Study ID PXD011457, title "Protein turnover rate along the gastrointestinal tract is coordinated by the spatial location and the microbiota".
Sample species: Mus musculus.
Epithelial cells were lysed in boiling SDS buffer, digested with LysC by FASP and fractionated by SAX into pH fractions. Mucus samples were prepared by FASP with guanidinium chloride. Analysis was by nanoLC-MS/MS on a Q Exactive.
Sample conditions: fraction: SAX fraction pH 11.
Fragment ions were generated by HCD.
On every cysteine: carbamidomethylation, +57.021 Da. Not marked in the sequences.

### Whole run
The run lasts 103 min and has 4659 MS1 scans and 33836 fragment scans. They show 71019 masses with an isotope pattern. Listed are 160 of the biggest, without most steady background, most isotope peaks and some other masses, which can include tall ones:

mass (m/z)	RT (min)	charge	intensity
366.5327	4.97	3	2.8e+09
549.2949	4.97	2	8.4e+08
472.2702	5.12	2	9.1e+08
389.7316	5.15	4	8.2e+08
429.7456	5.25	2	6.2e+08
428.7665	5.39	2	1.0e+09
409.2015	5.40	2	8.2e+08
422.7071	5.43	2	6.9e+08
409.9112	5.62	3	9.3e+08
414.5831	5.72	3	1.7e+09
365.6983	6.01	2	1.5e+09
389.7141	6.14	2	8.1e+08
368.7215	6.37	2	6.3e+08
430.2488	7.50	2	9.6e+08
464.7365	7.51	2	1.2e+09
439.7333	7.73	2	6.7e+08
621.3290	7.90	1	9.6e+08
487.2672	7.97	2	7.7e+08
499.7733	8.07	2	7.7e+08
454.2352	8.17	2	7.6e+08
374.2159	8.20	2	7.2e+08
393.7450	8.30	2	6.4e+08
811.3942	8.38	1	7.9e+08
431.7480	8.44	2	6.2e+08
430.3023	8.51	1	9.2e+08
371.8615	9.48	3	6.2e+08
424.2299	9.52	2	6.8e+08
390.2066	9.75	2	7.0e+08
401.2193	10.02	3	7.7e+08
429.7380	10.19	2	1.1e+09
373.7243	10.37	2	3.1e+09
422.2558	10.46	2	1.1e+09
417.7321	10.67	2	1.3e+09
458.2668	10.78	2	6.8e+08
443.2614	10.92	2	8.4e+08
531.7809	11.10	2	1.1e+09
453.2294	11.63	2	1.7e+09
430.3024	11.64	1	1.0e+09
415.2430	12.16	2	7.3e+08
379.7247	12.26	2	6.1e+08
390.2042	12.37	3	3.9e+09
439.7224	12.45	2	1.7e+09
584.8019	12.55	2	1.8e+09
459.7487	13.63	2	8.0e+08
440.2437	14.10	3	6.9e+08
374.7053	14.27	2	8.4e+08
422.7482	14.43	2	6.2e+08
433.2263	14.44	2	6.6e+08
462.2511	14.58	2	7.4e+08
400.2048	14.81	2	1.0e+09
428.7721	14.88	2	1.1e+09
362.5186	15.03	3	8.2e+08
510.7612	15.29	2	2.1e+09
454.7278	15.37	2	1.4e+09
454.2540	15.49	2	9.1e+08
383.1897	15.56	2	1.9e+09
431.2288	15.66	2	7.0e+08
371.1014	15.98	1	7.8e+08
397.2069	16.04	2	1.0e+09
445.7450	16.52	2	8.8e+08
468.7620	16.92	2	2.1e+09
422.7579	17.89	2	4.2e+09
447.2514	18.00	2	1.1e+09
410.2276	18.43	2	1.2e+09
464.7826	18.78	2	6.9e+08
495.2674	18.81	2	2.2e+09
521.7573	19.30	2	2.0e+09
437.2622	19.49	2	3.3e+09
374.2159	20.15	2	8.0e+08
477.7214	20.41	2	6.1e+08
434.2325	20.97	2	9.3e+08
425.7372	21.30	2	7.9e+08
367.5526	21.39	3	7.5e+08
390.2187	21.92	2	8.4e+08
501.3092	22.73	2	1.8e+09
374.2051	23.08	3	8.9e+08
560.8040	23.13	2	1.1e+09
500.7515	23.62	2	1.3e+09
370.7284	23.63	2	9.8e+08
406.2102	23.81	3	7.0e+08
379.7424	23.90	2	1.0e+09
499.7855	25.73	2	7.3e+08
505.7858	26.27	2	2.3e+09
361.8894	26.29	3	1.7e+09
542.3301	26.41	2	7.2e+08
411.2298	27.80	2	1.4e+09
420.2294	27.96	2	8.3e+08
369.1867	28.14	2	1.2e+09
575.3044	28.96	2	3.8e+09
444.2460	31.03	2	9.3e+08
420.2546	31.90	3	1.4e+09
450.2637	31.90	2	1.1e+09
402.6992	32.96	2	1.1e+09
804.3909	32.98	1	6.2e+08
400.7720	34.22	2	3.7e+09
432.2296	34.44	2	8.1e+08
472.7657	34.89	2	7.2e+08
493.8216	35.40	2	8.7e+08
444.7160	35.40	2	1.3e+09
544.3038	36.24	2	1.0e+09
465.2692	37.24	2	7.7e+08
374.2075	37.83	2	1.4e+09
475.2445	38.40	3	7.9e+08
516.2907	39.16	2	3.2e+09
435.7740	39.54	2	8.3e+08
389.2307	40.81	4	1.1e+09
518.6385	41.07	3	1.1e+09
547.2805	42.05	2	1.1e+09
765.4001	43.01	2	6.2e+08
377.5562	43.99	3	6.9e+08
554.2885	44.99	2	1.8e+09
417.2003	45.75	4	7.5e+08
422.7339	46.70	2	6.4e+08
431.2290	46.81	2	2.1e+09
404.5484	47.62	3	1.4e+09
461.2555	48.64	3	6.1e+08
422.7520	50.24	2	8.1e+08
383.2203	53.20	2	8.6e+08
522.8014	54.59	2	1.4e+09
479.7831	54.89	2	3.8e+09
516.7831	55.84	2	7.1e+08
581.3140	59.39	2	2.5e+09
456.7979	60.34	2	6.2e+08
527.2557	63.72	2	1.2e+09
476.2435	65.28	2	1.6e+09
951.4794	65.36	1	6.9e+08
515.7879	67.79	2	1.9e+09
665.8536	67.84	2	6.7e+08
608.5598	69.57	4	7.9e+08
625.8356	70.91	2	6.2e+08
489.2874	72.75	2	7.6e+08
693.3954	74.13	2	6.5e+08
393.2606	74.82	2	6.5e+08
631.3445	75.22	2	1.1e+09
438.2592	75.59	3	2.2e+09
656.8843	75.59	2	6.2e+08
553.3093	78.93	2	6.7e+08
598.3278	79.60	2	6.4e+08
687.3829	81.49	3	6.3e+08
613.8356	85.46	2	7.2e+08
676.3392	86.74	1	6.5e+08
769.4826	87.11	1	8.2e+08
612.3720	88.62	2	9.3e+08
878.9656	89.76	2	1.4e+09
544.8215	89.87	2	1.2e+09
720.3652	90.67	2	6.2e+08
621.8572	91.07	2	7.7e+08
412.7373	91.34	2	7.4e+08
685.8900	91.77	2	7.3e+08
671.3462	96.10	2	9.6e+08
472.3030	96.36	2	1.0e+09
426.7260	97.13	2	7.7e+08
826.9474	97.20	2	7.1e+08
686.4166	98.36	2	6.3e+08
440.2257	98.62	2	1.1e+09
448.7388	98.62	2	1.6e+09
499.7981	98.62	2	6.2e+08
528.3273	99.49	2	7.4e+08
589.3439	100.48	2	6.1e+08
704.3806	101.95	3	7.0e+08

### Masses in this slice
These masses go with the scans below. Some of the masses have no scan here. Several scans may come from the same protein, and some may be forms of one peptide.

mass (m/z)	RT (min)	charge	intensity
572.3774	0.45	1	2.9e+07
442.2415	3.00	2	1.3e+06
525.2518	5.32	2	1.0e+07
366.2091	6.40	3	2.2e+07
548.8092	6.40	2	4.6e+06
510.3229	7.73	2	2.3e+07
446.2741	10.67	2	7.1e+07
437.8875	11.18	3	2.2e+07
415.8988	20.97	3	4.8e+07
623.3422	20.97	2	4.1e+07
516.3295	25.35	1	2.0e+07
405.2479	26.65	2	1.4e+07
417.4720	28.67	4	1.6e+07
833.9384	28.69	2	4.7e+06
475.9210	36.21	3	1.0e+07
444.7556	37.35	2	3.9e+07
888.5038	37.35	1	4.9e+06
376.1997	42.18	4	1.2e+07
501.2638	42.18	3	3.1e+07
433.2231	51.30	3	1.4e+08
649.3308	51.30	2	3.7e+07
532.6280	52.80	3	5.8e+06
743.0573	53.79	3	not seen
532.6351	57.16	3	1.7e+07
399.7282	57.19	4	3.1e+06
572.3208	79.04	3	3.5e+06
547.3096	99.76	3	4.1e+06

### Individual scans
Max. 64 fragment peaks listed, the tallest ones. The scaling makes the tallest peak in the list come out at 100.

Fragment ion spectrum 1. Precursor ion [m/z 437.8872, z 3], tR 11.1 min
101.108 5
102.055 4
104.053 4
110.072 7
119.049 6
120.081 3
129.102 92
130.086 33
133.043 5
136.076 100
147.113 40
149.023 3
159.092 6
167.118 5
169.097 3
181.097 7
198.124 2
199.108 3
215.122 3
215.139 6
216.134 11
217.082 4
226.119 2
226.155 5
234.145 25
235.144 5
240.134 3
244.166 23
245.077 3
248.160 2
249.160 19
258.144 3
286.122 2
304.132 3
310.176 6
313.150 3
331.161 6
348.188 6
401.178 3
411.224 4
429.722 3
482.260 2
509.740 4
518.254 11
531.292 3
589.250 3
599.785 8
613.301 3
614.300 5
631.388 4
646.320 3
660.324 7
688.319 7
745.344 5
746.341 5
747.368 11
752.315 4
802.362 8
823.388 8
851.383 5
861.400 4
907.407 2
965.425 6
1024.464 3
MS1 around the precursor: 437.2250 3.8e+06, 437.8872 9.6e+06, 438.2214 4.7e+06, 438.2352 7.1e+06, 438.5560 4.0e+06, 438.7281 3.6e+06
ID: LYCNRGTVNSK
Est. probability: 0.99
From: DnaJ homolog subfamily C member 7 (Dnajc7, Q9QYI3)
Ions assigned: 147.113 [y1+ +K]; 234.145 [y2+ +S]; 348.188 [y3+ +N]; 518.254 [y9++]; 599.785 [y10++ +Y]; 129.102 [y1-H2O+]; 130.086 [y1-NH3+]; 216.134 [y2-H2O+]; 331.161 [y3-NH3+]; 429.722 [y8-NH3++]; 509.740 [y9-NH3++]; 746.341 [b6-H2O+]; 249.160 [a2+]; 240.134 [internal GTV-H2O]; 258.144 [internal GTV]; 101.108 [imm. K]; 133.043 [imm. C(cam)]; 136.076 [imm. Y]

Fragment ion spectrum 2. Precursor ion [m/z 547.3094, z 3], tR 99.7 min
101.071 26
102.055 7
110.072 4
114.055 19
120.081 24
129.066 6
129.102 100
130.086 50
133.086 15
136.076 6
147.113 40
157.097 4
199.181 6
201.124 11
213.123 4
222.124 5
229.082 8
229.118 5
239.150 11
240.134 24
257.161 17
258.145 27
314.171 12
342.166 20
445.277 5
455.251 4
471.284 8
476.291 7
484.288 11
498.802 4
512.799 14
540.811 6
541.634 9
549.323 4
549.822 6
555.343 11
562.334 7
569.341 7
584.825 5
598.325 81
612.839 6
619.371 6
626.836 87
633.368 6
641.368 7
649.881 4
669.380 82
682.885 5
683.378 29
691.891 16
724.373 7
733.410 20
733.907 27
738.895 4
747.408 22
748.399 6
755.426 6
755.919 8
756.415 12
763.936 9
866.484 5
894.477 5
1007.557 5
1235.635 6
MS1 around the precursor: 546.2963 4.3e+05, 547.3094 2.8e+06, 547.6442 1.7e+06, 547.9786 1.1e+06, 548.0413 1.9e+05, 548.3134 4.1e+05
ID: (ac)-ADLIARLREDGIQK
Est. probability: 0.99
From: AH receptor-interacting protein (Aip, O08915)
Ions assigned: 147.113 [y1+ +K]; 445.277 [y4+ +GIQ]; 649.881 [y11++]; 471.284 [y12+++ +L]; 763.936 [y13++ +D]; 114.055 [b1+ +(ac)-A]; 229.082 [b2+ +D]; 342.166 [b3+ +L]; 455.251 [b4+ +I]; 476.291 [b8++]; 540.811 [b9++ +E]; 598.325 [b10++ +D]; 626.836 [b11++ +G]; 683.378 [b12++ +I]; 747.408 [b13++ +Q]; 129.102 [y1-H2O+]; 130.086 [y1-NH3+]; 257.161 [y2-H2O+]; 258.145 [y2-NH3+]; 584.825 [y10-NH3++]; 641.368 [y11-NH3++]; 755.426 [y13-NH3++]; 1235.635 [b11-NH3+]; 738.895 [b13-NH3++]; 314.171 [a3+]; 541.634 [precursor-NH3+++]; 201.124 [internal DL-CO]; 229.118 [internal DL]; 101.071 [imm. Q]; 102.055 [imm. E]

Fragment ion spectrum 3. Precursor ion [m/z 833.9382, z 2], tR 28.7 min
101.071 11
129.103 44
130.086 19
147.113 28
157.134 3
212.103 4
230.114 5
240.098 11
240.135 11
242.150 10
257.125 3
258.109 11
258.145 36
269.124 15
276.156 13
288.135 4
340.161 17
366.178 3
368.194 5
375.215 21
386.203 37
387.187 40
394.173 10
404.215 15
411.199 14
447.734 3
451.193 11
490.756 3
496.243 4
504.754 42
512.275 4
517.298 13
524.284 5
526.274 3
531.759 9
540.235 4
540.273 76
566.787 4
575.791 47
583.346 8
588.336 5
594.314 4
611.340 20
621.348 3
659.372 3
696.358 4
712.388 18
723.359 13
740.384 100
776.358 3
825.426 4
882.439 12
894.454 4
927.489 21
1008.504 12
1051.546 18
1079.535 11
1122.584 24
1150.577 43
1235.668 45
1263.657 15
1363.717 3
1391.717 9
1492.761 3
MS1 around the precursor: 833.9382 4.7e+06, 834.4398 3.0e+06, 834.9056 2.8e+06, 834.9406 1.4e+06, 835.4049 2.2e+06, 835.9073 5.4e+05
ID: FARHVEPGNAAIQEK
Est. probability: 0.99
From: Hydroxyacylglutathione hydrolase, mitochondrial (Hagh, Q99KB8)
Ions assigned: 147.113 [y1+ +K]; 276.156 [y2+ +E]; 404.215 [y3+ +Q]; 517.298 [y4+ +I]; 588.336 [y5+ +A]; 659.372 [y6+ +A]; 927.489 [y9+ +PGN]; 375.215 [b3+ +FAR]; 512.275 [b4+ +H]; 611.340 [b5+ +V]; 740.384 [b6+ +E]; 894.454 [b8+ +PG]; 447.734 [b8++]; 1008.504 [b9+ +N]; 504.754 [b9++]; 1079.535 [b10+ +A]; 540.273 [b10++]; 1150.577 [b11+ +A]; 575.791 [b11++]; 1263.657 [b12+ +I]; 1391.717 [b13+ +Q]; 696.358 [b13++]; 129.103 [y1-H2O+]; 130.086 [y1-NH3+]; 258.145 [y2-H2O+]; 386.203 [y3-H2O+]; 387.187 [y3-NH3+]; 594.314 [b5-NH3+]; 723.359 [b6-NH3+]; 496.243 [b9-NH3++]; 531.759 [b10-NH3++]; 566.787 [b11-H2O++]; 583.346 [a5+]; 712.388 [a6+]; 1051.546 [a10+]; 1122.584 [a11+]; 1235.668 [a12+]; 1363.717 [a13+]; 825.426 [precursor-NH3++]; 230.114 [internal QE-CO]; 240.098 [internal QE-H2O]; 242.150 [internal IQ]; 257.125 [internal NAA]; 258.109 [internal QE]; 269.124 [internal PGN]; 340.161 [internal PGNA]; 366.178 [internal HVE]; 411.199 [internal PGNAA]; 524.284 [internal PGNAAI]; 101.071 [imm. Q]

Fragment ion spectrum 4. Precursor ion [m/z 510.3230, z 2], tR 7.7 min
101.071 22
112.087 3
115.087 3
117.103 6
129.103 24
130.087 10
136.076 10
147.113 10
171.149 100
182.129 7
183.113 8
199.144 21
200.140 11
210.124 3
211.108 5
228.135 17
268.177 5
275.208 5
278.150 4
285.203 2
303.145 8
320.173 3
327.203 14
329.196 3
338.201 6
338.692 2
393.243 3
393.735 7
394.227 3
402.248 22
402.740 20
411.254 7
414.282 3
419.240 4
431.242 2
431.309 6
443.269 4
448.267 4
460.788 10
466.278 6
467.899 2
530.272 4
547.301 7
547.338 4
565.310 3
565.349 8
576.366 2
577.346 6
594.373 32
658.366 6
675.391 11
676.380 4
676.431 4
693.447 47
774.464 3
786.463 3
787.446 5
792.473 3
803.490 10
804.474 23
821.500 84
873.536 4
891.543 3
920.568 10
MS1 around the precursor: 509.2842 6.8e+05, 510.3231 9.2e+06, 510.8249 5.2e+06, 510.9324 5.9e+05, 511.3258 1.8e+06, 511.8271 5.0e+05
ID: VVQVYRKK
Est. probability: 0.99
From: Large ribosomal subunit protein uL24 (Rpl26, P61255)
Ions assigned: 147.113 [y1+ +K]; 275.208 [y2+ +K]; 431.309 [y3+ +R]; 594.373 [y4+ +Y]; 693.447 [y5+ +V]; 821.500 [y6+ +Q]; 411.254 [y6++]; 920.568 [y7+ +V]; 460.788 [y7++]; 199.144 [b2+ +VV]; 327.203 [b3+ +Q]; 873.536 [b7+]; 129.103 [y1-H2O+]; 130.087 [y1-NH3+]; 414.282 [y3-NH3+]; 576.366 [y4-H2O+]; 577.346 [y4-NH3+]; 804.474 [y6-NH3+]; 402.740 [y6-NH3++]; 171.149 [a2+]; 200.140 [internal VQ-CO]; 228.135 [internal VQ]; 285.203 [internal RK]; 320.173 [internal YR]; 419.240 [internal VYR]; 448.267 [internal YRK]; 547.301 [internal QVYR]; 547.338 [internal VYRK]; 101.071 [imm. Q]; 112.087 [imm. R-NH3]; 136.076 [imm. Y]

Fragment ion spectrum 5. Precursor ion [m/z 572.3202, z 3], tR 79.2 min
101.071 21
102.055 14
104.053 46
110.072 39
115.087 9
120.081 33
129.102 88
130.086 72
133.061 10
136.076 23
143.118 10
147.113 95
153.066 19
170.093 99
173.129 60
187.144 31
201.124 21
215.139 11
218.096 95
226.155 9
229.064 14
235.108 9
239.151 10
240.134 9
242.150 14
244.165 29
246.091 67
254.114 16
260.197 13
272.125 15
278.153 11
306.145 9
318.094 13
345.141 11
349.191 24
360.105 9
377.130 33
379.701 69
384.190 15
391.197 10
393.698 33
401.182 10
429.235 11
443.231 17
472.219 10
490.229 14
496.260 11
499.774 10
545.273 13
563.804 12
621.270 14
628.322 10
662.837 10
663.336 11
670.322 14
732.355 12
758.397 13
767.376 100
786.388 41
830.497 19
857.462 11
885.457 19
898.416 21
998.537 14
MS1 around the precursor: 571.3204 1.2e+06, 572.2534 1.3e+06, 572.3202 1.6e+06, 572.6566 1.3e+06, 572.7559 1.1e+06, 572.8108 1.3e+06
ID: SIERYHVLQESLIK
Est. probability: 0.99
From: Myotubularin-related protein 9 (Mtmr9, Q9Z2D0)
Ions assigned: 147.113 [y1+ +K]; 260.197 [y2+ +I]; 187.144 [y3++ +L]; 830.497 [y7+]; 201.124 [b2+ +SI]; 786.388 [b6+]; 393.698 [b6++]; 885.457 [b7+ +V]; 443.231 [b7++]; 998.537 [b8+ +L]; 499.774 [b8++]; 563.804 [b9++ +Q]; 628.322 [b10++ +E]; 129.102 [y1-H2O+]; 130.086 [y1-NH3+]; 662.837 [b11-H2O++]; 173.129 [a2+]; 758.397 [a6+]; 857.462 [a7+]; 345.141 [internal QES]; 101.071 [imm. Q]; 102.055 [imm. E]; 110.072 [imm. H]; 136.076 [imm. Y]; 663.336 [b11-H2O++ isotope]

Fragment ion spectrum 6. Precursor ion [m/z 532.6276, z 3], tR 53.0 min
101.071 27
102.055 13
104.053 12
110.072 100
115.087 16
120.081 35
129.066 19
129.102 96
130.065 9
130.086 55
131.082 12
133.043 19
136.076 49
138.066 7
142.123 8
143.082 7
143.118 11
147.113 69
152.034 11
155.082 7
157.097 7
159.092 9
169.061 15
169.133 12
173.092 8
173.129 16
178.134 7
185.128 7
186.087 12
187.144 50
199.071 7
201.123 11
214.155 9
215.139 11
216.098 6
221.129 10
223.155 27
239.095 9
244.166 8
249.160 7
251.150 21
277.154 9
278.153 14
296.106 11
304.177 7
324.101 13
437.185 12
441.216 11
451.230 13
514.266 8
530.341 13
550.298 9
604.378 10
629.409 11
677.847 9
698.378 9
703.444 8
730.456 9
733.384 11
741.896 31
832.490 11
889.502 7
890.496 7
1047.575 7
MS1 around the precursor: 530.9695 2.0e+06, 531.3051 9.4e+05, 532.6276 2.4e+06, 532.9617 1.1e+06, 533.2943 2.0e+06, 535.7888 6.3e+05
ID: LSTRFTCTVNRIK
Est. probability: 0.98
From: AP-1 complex subunit gamma-1 (Ap1g1, P22892)
Ions assigned: 147.113 [y1+ +K]; 530.341 [y4+ +NRI]; 629.409 [y5+ +V]; 730.456 [y6+ +T]; 698.378 [y11++]; 741.896 [y12++ +S]; 201.123 [b2+ +LS]; 129.102 [y1-H2O+]; 130.086 [y1-NH3+]; 733.384 [y12-NH3++]; 221.129 [b4-NH3++]; 173.129 [a2+]; 120.081 [imm. F]; 133.043 [imm. C(cam)]
Probably co-isolated: HIAEVSQEVTRSLK, 3+, precursor 532.96. Ions: 251.150 [b2+]; 451.230 [b4+]; 550.298 [b5+]; 604.378 [y5+]; 703.444 [y6+]; 832.490 [y7+]; 1047.575 [y9+]

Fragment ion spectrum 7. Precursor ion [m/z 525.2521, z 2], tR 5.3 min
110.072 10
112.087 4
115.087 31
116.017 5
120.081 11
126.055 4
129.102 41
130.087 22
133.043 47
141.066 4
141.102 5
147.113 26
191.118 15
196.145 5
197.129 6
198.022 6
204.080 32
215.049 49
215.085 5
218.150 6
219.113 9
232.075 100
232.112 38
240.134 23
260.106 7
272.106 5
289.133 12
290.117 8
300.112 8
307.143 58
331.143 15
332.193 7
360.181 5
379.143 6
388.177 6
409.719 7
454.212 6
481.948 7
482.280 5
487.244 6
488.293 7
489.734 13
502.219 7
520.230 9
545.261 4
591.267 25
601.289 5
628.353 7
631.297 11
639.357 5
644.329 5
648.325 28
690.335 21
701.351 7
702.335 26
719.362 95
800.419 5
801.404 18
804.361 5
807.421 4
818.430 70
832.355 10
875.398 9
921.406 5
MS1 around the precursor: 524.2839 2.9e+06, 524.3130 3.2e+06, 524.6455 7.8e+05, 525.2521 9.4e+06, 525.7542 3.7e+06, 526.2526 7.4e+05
ID: ACVACRNAK
Est. probability: 0.99
From: DnaJ homolog subfamily C member 7 (Dnajc7, Q9QYI3)
Ions assigned: 147.113 [y1+ +K]; 218.150 [y2+ +A]; 332.193 [y3+ +N]; 488.293 [y4+ +R]; 648.325 [y5+ +C]; 719.362 [y6+ +A]; 360.181 [y6++]; 818.430 [y7+ +V]; 409.719 [y7++]; 489.734 [y8++ +C]; 232.075 [b2+ +AC]; 331.143 [b3+ +V]; 832.355 [b7+]; 129.102 [y1-H2O+]; 130.087 [y1-NH3+]; 631.297 [y5-NH3+]; 702.335 [y6-NH3+]; 801.404 [y7-NH3+]; 204.080 [a2+]; 804.361 [a7+]; 232.112 [internal CV-CO]; 260.106 [internal CV]; 388.177 [internal ACR]; 487.244 [internal VACR]; 502.219 [internal ACRN]; 112.087 [imm. R-NH3]; 133.043 [imm. C(cam)]

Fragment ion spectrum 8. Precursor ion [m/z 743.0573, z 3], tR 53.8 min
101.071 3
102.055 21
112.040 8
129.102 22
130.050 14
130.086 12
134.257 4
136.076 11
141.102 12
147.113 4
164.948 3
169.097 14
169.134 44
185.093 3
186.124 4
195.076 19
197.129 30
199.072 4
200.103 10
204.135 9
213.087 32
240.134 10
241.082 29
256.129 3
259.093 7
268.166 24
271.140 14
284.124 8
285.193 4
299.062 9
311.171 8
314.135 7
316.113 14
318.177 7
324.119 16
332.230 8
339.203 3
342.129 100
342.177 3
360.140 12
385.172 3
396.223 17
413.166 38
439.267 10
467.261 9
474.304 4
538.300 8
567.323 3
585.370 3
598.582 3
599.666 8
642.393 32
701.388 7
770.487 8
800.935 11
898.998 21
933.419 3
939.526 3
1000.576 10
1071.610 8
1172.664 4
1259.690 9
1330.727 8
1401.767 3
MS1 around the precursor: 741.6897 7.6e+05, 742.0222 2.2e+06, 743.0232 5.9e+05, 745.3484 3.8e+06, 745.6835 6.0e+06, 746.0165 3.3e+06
ID: unassigned

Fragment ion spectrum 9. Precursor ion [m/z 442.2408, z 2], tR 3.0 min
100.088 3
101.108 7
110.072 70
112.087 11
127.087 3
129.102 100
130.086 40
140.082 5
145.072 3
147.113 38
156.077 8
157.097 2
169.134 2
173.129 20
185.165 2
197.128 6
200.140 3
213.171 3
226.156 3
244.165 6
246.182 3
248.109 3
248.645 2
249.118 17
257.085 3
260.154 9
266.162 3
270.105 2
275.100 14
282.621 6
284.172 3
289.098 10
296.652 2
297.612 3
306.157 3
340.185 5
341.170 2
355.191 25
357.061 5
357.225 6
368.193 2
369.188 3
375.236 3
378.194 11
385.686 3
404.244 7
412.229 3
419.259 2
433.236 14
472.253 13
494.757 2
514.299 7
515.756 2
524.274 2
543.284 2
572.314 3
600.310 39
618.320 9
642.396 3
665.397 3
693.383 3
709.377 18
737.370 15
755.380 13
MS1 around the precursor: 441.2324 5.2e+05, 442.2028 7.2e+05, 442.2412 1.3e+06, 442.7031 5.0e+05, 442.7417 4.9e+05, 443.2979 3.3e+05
ID: SIRDAGHK
Est. probability: 0.98
From: TNF receptor-associated factor 6 (Traf6, P70196)
Ions assigned: 147.113 [y1+ +K]; 284.172 [y2+ +H]; 412.229 [y4+ +AG]; 357.225 [b3+ +SIR]; 472.253 [b4+ +D]; 543.284 [b5+ +A]; 600.310 [b6+ +G]; 737.370 [b7+ +H]; 369.188 [b7++]; 129.102 [y1-H2O+]; 130.086 [y1-NH3+]; 266.162 [y2-H2O+]; 173.129 [a2+]; 572.314 [a6+]; 709.377 [a7+]; 433.236 [precursor-H2O++]; 101.108 [imm. K]; 110.072 [imm. H]; 112.087 [imm. R-NH3]

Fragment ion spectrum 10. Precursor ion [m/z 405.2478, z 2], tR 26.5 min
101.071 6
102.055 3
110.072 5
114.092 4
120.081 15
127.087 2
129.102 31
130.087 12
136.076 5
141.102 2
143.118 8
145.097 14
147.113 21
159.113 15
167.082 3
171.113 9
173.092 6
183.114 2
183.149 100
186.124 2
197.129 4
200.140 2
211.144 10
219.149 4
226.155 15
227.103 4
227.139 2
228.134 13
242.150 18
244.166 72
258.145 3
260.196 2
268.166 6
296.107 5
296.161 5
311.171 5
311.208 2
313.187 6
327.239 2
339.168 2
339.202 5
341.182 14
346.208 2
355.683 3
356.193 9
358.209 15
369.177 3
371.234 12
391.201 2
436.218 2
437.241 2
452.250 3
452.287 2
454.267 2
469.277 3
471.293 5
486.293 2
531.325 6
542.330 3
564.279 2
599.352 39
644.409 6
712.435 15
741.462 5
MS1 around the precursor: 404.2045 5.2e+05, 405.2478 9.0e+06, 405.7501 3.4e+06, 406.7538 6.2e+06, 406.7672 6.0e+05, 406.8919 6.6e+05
ID: PIGALNPK
Est. probability: 0.90
Ions assigned: 147.113 [y1+ +K]; 244.166 [y2+ +P]; 358.209 [y3+ +N]; 471.293 [y4+ +L]; 542.330 [y5+ +A]; 599.352 [y6+ +G]; 712.435 [y7+ +I]; 211.144 [b2+ +PI]; 268.166 [b3+ +G]; 339.202 [b4+ +A]; 452.287 [b5+ +L]; 129.102 [y1-H2O+]; 130.087 [y1-NH3+]; 226.155 [y2-H2O+]; 227.139 [y2-NH3+]; 341.182 [y3-NH3+]; 454.267 [y4-NH3+]; 183.149 [a2+]; 311.208 [a4+]; 143.118 [internal IG-CO]; 171.113 [internal IG]; 200.140 [internal LN-CO]; 228.134 [internal LN]; 242.150 [internal IGA]; 356.193 [internal GALN]

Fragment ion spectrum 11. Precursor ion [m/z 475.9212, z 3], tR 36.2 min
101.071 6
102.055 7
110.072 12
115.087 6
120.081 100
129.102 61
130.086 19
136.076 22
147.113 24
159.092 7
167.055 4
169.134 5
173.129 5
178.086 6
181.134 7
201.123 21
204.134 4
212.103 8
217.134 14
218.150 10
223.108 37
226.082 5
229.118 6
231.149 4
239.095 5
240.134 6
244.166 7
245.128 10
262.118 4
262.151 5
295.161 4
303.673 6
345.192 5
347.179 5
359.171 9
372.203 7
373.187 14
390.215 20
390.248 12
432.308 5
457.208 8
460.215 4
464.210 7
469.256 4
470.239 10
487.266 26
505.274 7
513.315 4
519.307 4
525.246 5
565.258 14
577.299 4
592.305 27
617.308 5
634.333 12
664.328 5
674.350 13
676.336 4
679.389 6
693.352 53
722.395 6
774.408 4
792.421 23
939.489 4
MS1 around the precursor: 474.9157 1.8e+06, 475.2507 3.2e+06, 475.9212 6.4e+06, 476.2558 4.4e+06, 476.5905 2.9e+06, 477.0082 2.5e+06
ID: KFNPFVTSDRSK
Est. probability: 0.99
From: Large ribosomal subunit protein uL24 (Rpl26, P61255)
Ions assigned: 147.113 [y1+ +K]; 390.248 [y3+ +RS]; 505.274 [y4+ +D]; 592.305 [y5+ +S]; 693.352 [y6+ +T]; 347.179 [y6++]; 792.421 [y7+ +V]; 939.489 [y8+ +F]; 390.215 [b3+ +KFN]; 487.266 [b4+ +P]; 634.333 [b5+ +F]; 129.102 [y1-H2O+]; 130.086 [y1-NH3+]; 774.408 [y7-H2O+]; 372.203 [b3-H2O+]; 373.187 [b3-NH3+]; 469.256 [b4-H2O+]; 617.308 [b5-NH3+]; 173.129 [internal VT-CO]; 201.123 [internal VT]; 212.103 [internal NP]; 217.134 [internal PF-CO]; 245.128 [internal PF]; 262.118 [internal FN]; 359.171 [internal FNP]; 460.215 [internal TSDR]; 120.081 [imm. F]

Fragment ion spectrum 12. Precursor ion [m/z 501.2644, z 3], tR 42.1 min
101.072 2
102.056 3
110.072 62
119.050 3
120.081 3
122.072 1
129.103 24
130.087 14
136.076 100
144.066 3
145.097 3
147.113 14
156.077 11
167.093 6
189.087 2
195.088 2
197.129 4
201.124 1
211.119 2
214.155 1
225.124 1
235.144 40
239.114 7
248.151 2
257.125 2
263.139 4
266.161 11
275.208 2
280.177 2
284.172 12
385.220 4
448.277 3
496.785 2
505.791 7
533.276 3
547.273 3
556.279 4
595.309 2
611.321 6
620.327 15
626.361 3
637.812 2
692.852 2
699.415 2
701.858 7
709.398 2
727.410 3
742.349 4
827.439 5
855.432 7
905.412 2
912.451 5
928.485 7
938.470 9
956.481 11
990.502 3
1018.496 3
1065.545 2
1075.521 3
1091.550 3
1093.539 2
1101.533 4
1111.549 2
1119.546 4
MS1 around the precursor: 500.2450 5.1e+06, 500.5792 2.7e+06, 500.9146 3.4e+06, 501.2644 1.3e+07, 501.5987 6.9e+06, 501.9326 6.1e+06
ID: VYGGDDRIGALTHK
Est. probability: 0.99
From: Hydroxyacylglutathione hydrolase, mitochondrial (Hagh, Q99KB8)
Ions assigned: 147.113 [y1+ +K]; 284.172 [y2+ +H]; 385.220 [y3+ +T]; 626.361 [y6+ +GAL]; 448.277 [y8++ +RI]; 505.791 [y9++ +D]; 620.327 [y12++ +GGD]; 701.858 [y13++ +Y]; 263.139 [b2+ +VY]; 129.103 [y1-H2O+]; 130.087 [y1-NH3+]; 266.161 [y2-H2O+]; 496.785 [y9-H2O++]; 611.321 [y12-H2O++]; 692.852 [y13-H2O++]; 235.144 [a2+]; 211.119 [internal TH-CO]; 239.114 [internal TH]; 110.072 [imm. H]; 136.076 [imm. Y]

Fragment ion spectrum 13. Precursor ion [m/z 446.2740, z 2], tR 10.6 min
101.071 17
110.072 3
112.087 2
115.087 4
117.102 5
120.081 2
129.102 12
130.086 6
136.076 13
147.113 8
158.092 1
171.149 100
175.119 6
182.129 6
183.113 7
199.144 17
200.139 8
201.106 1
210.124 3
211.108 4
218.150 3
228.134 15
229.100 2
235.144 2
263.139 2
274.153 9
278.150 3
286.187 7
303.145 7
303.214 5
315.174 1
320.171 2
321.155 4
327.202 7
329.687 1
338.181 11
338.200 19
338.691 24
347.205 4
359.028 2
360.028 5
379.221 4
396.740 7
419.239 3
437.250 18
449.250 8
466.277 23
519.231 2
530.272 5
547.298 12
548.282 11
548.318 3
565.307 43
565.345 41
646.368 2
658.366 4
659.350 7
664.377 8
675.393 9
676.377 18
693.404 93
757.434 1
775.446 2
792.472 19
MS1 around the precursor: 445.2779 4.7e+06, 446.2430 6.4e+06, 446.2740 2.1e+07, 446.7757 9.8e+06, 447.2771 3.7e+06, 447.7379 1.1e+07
Against scan 4, this peptide measures about 128.10 Da lighter. Shared peaks include that scan's b2+, b3+ and y1+. Shifted by that mass, divided by the ion's charge: scan 4's y3+ to 303.214 (y2+ here), y4+ to 466.277 (y3+ here), y5+ to 565.345 (y4+ here), y6+ to 693.404 (y5+ here), y6++ to 347.205 (y5++ here).
ID: VVQVYRK
Est. probability: 0.99
From: Large ribosomal subunit protein uL24 (Rpl26, P61255) (or a close relative)
Ions assigned: 147.113 [y1+ +K]; 303.214 [y2+ +R]; 466.277 [y3+ +Y]; 565.345 [y4+ +V]; 693.404 [y5+ +Q]; 347.205 [y5++]; 792.472 [y6+ +V]; 396.740 [y6++]; 199.144 [b2+ +VV]; 327.202 [b3+ +Q]; 129.102 [y1-H2O+]; 130.086 [y1-NH3+]; 286.187 [y2-NH3+]; 449.250 [y3-NH3+]; 548.318 [y4-NH3+]; 676.377 [y5-NH3+]; 338.691 [y5-NH3++]; 775.446 [y6-NH3+]; 171.149 [a2+]; 200.139 [internal VQ-CO]; 228.134 [internal VQ]; 235.144 [internal VY-CO]; 263.139 [internal VY]; 320.171 [internal YR]; 419.239 [internal VYR]; 547.298 [internal QVYR]; 101.071 [imm. Q]; 112.087 [imm. R-NH3]; 136.076 [imm. Y]

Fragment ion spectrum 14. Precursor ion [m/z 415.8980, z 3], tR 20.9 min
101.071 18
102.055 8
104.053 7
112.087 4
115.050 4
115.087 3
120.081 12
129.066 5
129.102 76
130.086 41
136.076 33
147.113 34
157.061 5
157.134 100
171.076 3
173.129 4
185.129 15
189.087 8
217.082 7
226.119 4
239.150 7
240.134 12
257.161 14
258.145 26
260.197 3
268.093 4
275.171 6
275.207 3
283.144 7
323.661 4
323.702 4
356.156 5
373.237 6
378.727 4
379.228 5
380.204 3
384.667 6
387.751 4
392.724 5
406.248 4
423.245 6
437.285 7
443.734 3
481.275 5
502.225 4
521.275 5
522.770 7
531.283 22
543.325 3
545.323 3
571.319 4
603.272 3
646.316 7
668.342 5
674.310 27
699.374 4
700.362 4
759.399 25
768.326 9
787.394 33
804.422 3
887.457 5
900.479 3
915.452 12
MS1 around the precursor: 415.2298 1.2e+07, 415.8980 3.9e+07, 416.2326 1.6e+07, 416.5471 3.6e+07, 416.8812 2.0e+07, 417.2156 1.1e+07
ID: ALSEERTAIQK
Est. probability: 0.99
From: General vesicular transport factor p115 (Uso1, Q9Z1Z0)
Ions assigned: 147.113 [y1+ +K]; 275.171 [y2+ +Q]; 423.245 [y7++]; 531.283 [y9++ +SE]; 185.129 [b2+ +AL]; 787.394 [b7+]; 129.102 [y1-H2O+]; 130.086 [y1-NH3+]; 257.161 [y2-H2O+]; 258.145 [y2-NH3+]; 522.770 [y9-NH3++]; 668.342 [b6-H2O+]; 157.134 [a2+]; 759.399 [a7+]; 189.087 [internal SE-CO]; 217.082 [internal SE]; 502.225 [internal SEER]; 101.071 [imm. Q]; 102.055 [imm. E]; 112.087 [imm. R-NH3]

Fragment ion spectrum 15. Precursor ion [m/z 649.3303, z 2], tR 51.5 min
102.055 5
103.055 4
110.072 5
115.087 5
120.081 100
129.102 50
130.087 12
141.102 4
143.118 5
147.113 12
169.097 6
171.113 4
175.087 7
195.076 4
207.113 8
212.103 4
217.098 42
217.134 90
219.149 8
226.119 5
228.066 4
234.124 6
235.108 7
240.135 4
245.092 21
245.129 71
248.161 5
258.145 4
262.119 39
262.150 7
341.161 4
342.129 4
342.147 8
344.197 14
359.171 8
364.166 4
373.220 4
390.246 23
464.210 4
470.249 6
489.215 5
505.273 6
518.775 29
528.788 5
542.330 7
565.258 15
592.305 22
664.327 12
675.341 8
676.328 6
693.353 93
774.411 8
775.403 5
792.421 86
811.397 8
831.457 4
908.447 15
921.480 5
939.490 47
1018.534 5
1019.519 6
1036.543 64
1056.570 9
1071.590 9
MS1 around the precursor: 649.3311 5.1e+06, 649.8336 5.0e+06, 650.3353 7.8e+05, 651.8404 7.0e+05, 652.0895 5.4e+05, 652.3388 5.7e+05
Against scan 11, this peptide measures about 128.10 Da lighter. Recurring here: that scan's y1+, y3+, y4+, y5+, y6+, y7+ and y8+. Shifted by that mass: scan 11's b3+ to 262.119 (b2+ here), b4+ to 359.171 (b3+ here).
ID: FNPFVTSDRSK
Est. probability: 0.99
From: Large ribosomal subunit protein uL24 (Rpl26, P61255)
Ions assigned: 147.113 [y1+ +K]; 390.246 [y3+ +RS]; 505.273 [y4+ +D]; 592.305 [y5+ +S]; 693.353 [y6+ +T]; 792.421 [y7+ +V]; 939.490 [y8+ +F]; 470.249 [y8++]; 1036.543 [y9+ +P]; 518.775 [y9++]; 262.119 [b2+ +FN]; 359.171 [b3+ +P]; 129.102 [y1-H2O+]; 130.087 [y1-NH3+]; 373.220 [y3-NH3+]; 675.341 [y6-H2O+]; 676.328 [y6-NH3+]; 774.411 [y7-H2O+]; 775.403 [y7-NH3+]; 921.480 [y8-H2O+]; 1018.534 [y9-H2O+]; 1019.519 [y9-NH3+]; 245.092 [b2-NH3+]; 341.161 [b3-H2O+]; 342.147 [b3-NH3+]; 489.215 [b4-NH3+]; 234.124 [a2+]; 212.103 [internal NP]; 217.134 [internal PF-CO]; 245.129 [internal PF]; 344.197 [internal PFV]; 120.081 [imm. F]

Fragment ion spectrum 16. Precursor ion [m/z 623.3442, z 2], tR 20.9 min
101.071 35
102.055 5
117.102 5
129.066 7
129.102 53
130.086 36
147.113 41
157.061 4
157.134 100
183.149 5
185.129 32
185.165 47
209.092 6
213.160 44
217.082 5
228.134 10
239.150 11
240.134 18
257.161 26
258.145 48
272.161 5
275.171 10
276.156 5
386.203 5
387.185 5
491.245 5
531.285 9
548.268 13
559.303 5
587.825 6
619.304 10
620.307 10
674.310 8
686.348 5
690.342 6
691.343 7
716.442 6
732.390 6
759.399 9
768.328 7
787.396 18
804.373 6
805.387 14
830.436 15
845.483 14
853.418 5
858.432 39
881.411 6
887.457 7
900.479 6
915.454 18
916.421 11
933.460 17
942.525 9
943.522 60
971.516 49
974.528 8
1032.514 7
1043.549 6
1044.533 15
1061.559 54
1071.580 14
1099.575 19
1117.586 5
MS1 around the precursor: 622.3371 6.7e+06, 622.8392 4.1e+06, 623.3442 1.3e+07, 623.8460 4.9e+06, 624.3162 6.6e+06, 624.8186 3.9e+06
The same neutral mass as scan 14, at another charge and at about the same time. Recurring here: that scan's b2+, b7+, y1+, y2+ and y9++.
ID: ALSEERTAIQK
Est. probability: 0.99
From: General vesicular transport factor p115 (Uso1, Q9Z1Z0)
Ions assigned: 147.113 [y1+ +K]; 275.171 [y2+ +Q]; 716.442 [y6+]; 845.483 [y7+ +E]; 974.528 [y8+ +E]; 1061.559 [y9+ +S]; 531.285 [y9++]; 587.825 [y10++ +L]; 185.129 [b2+ +AL]; 272.161 [b3+ +S]; 686.348 [b6+ +EER]; 787.396 [b7+ +T]; 858.432 [b8+ +A]; 971.516 [b9+ +I]; 1099.575 [b10+ +Q]; 129.102 [y1-H2O+]; 130.086 [y1-NH3+]; 257.161 [y2-H2O+]; 258.145 [y2-NH3+]; 1043.549 [y9-H2O+]; 1044.533 [y9-NH3+]; 157.134 [a2+]; 759.399 [a7+]; 830.436 [a8+]; 943.522 [a9+]; 1071.580 [a10+]; 217.082 [internal SE]; 101.071 [imm. Q]; 102.055 [imm. E]

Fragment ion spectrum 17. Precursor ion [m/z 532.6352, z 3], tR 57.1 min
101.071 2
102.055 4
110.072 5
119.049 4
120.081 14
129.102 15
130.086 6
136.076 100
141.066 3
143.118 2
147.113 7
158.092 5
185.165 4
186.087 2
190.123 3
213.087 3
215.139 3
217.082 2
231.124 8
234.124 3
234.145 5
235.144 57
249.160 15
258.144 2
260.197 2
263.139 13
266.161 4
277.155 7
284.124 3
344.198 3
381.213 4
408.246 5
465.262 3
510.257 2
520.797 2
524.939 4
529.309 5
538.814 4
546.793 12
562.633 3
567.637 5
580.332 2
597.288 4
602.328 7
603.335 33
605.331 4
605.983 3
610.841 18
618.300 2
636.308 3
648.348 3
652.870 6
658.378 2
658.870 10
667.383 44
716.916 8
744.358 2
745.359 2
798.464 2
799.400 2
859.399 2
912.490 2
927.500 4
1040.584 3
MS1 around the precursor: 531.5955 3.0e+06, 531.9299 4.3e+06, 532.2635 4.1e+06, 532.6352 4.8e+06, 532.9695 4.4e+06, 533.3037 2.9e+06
ID: YVIYIERVQREK
Est. probability: 0.99
From: Large ribosomal subunit protein uL24 (Rpl26, P61255)
Ions assigned: 147.113 [y1+ +K]; 408.246 [y6++]; 529.309 [y8++ +IE]; 610.841 [y9++ +Y]; 667.383 [y10++ +I]; 716.916 [y11++ +V]; 263.139 [b2+ +YV]; 129.102 [y1-H2O+]; 130.086 [y1-NH3+]; 258.144 [y2-H2O+]; 798.464 [y6-NH3+]; 927.500 [y7-NH3+]; 1040.584 [y8-NH3+]; 520.797 [y8-NH3++]; 602.328 [y9-NH3++]; 658.378 [y10-H2O++]; 658.870 [y10-NH3++]; 235.144 [a2+]; 249.160 [internal IY-CO]; 277.155 [internal IY]; 101.071 [imm. Q]; 102.055 [imm. E]; 136.076 [imm. Y]
Probably co-isolated: KHPDASVNFSEFSK, 3+, precursor 531.60. Ions: 234.145 [y2+]; 266.161 [b2+]; 381.213 [y3+]; 510.257 [y4+]; 597.288 [y5+]; 636.308 [b6+]; 744.358 [y6+]

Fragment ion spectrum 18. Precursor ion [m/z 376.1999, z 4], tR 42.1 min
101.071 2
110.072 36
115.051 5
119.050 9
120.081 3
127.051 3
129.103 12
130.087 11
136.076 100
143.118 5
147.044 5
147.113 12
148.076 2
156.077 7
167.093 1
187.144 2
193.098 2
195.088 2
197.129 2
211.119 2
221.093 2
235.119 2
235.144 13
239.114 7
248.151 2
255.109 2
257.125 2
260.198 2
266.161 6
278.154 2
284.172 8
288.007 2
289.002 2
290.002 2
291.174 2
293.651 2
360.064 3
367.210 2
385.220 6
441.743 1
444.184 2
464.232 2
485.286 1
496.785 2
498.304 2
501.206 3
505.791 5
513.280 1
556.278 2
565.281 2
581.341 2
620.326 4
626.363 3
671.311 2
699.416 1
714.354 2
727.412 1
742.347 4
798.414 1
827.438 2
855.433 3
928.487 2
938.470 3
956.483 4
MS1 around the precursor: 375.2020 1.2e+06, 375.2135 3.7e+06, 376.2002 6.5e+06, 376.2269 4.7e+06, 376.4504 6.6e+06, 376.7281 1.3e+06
Same neutral mass as scan 12, at another charge and at about the same time. Shared peaks include that scan's y1+, y2+, y3+, y6+, y9++ and y12++.
ID: VYGGDDRIGALTHK
Est. probability: 0.99
From: Hydroxyacylglutathione hydrolase, mitochondrial (Hagh, Q99KB8)
Ions assigned: 147.113 [y1+ +K]; 284.172 [y2+ +H]; 385.220 [y3+ +T]; 498.304 [y4+ +L]; 626.363 [y6+ +GA]; 505.791 [y9++ +DRI]; 620.326 [y12++ +GGD]; 129.103 [y1-H2O+]; 130.087 [y1-NH3+]; 266.161 [y2-H2O+]; 367.210 [y3-H2O+]; 496.785 [y9-H2O++]; 235.144 [a2+]; 115.051 [internal GG]; 193.098 [internal YG-CO]; 211.119 [internal TH-CO]; 221.093 [internal YG]; 239.114 [internal TH]; 444.184 [internal GDDR]; 110.072 [imm. H]; 136.076 [imm. Y]

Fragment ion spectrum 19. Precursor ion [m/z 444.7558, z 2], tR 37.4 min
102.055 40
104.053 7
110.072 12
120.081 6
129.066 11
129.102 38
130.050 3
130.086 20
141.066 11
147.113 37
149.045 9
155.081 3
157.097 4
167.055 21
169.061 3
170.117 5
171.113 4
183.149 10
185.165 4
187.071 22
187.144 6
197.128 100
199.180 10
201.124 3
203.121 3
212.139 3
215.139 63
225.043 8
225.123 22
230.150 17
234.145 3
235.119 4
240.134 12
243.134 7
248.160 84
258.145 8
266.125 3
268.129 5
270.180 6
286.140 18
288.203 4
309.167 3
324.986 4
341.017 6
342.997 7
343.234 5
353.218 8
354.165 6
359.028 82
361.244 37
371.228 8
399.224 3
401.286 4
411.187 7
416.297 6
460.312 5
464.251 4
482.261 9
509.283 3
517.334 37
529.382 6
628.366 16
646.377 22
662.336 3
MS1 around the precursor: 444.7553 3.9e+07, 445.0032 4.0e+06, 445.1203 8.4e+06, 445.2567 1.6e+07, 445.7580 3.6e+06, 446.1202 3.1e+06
ID: ELEGVITK
Est. probability: 0.99
From: General vesicular transport factor p115 (Uso1, Q9Z1Z0)
Ions assigned: 147.113 [y1+ +K]; 248.160 [y2+ +T]; 361.244 [y3+ +I]; 460.312 [y4+ +V]; 517.334 [y5+ +G]; 646.377 [y6+ +E]; 243.134 [b2+ +EL]; 129.102 [y1-H2O+]; 130.086 [y1-NH3+]; 230.150 [y2-H2O+]; 343.234 [y3-H2O+]; 628.366 [y6-H2O+]; 371.228 [y7-H2O++]; 225.123 [b2-H2O+]; 354.165 [b3-H2O+]; 411.187 [b4-H2O+]; 102.055 [a1+]; 215.139 [a2+]; 157.097 [internal GV]; 169.061 [internal EG-H2O]; 187.071 [internal EG]; 268.129 [internal EGV-H2O]; 270.180 [internal GVI]; 286.140 [internal EGV]; 399.224 [internal LEGV]

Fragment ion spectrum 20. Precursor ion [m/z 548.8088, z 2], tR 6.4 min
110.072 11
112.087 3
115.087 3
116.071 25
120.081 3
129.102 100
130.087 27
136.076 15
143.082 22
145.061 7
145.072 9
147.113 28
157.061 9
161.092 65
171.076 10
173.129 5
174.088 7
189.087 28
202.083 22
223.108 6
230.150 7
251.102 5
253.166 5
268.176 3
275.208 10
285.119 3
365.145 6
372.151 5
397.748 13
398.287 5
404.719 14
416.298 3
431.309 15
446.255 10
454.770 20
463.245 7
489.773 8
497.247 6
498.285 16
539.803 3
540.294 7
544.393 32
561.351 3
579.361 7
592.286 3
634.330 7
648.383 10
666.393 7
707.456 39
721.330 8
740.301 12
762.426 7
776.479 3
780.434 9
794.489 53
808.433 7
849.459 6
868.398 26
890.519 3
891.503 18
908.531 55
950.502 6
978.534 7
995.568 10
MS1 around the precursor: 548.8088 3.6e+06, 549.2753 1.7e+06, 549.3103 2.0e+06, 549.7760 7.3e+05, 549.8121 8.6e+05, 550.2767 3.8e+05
ID: TSNSYLRKK
Est. probability: 0.99
From: AP-1 complex subunit gamma-1 (Ap1g1, P22892)
Ions assigned: 147.113 [y1+ +K]; 275.208 [y2+ +K]; 431.309 [y3+ +R]; 544.393 [y4+ +L]; 707.456 [y5+ +Y]; 794.489 [y6+ +S]; 397.748 [y6++]; 908.531 [y7+ +N]; 454.770 [y7++]; 995.568 [y8+ +S]; 498.285 [y8++]; 189.087 [b2+ +TS]; 950.502 [b8+]; 129.102 [y1-H2O+]; 130.087 [y1-NH3+]; 776.479 [y6-H2O+]; 890.519 [y7-H2O+]; 891.503 [y7-NH3+]; 446.255 [y7-NH3++]; 978.534 [y8-NH3+]; 489.773 [y8-NH3++]; 171.076 [b2-H2O+]; 285.119 [b3-H2O+]; 372.151 [b4-H2O+]; 161.092 [a2+]; 539.803 [precursor-H2O++]; 540.294 [precursor-NH3++]; 174.088 [internal SN-CO]; 202.083 [internal SN]; 223.108 [internal SY-CO]; 251.102 [internal SY]; 365.145 [internal NSY]; 398.287 [internal LRK]; 561.351 [internal YLRK]; 112.087 [imm. R-NH3]; 136.076 [imm. Y]
Probably co-isolated: TKFEECRK, 2+, precursor 549.27. Ions: 230.150 [b2+]; 463.245 [y3+]; 592.286 [y4+]; 721.330 [y5+]; 868.398 [y6+]

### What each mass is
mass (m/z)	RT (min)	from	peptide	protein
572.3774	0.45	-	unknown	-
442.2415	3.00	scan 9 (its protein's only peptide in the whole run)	SIRDAGHK	Traf6 (rests on one peptide)
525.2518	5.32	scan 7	ACVACRNAK	Dnajc7
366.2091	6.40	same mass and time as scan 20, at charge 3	TSNSYLRKK	Ap1g1
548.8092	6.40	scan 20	TSNSYLRKK	Ap1g1
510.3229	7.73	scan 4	VVQVYRKK	Rpl26
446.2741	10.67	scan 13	VVQVYRK	Rpl26 (or a close relative)
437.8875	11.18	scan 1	LYCNRGTVNSK	Dnajc7
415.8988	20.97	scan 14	ALSEERTAIQK	Uso1
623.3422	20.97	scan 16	ALSEERTAIQK	Uso1
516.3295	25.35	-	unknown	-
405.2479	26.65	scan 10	PIGALNPK	-
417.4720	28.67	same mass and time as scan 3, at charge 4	FARHVEPGNAAIQEK	Hagh
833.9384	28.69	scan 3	FARHVEPGNAAIQEK	Hagh
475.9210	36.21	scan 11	KFNPFVTSDRSK	Rpl26
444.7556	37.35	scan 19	ELEGVITK	Uso1
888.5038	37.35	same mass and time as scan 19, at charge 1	ELEGVITK	Uso1
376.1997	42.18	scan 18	VYGGDDRIGALTHK	Hagh
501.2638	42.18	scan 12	VYGGDDRIGALTHK	Hagh
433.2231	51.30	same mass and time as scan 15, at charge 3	FNPFVTSDRSK	Rpl26
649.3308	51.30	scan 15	FNPFVTSDRSK	Rpl26
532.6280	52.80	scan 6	LSTRFTCTVNRIK	Ap1g1
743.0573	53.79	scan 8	unknown	-
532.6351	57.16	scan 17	YVIYIERVQREK	Rpl26
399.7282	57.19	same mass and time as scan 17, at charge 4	YVIYIERVQREK	Rpl26
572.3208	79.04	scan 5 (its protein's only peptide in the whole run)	SIERYHVLQESLIK	Mtmr9 (rests on one peptide)
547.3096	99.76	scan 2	(ac)-ADLIARLREDGIQK	Aip

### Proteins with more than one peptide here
- Scans 1 and 7: 2 peptides of DnaJ homolog subfamily C member 7 (Dnajc7, Q9QYI3). These scans cover residues 246-254 and 296-306 of its 494 residues.
- Scans 3, 12 and 18: 2 peptides of Hydroxyacylglutathione hydrolase, mitochondrial (Hagh, Q99KB8). These scans cover residues 124-137 and 231-245 of its 309 residues.
- Scans 4, 11, 13, 15 and 17: 5 peptides of Large ribosomal subunit protein uL24 (Rpl26, P61255). These scans cover residues 2-13 and 70-89 of its 145 residues. 1 of the peptides could also come from a close relative.
- Scans 6 and 20: 2 peptides of AP-1 complex subunit gamma-1 (Ap1g1, P22892). These scans cover residues 148-156 and 533-545 of its 822 residues.
- Scans 14, 16 and 19: 2 peptides of General vesicular transport factor p115 (Uso1, Q9Z1Z0). These scans cover residues 619-626 and 866-876 of its 959 residues.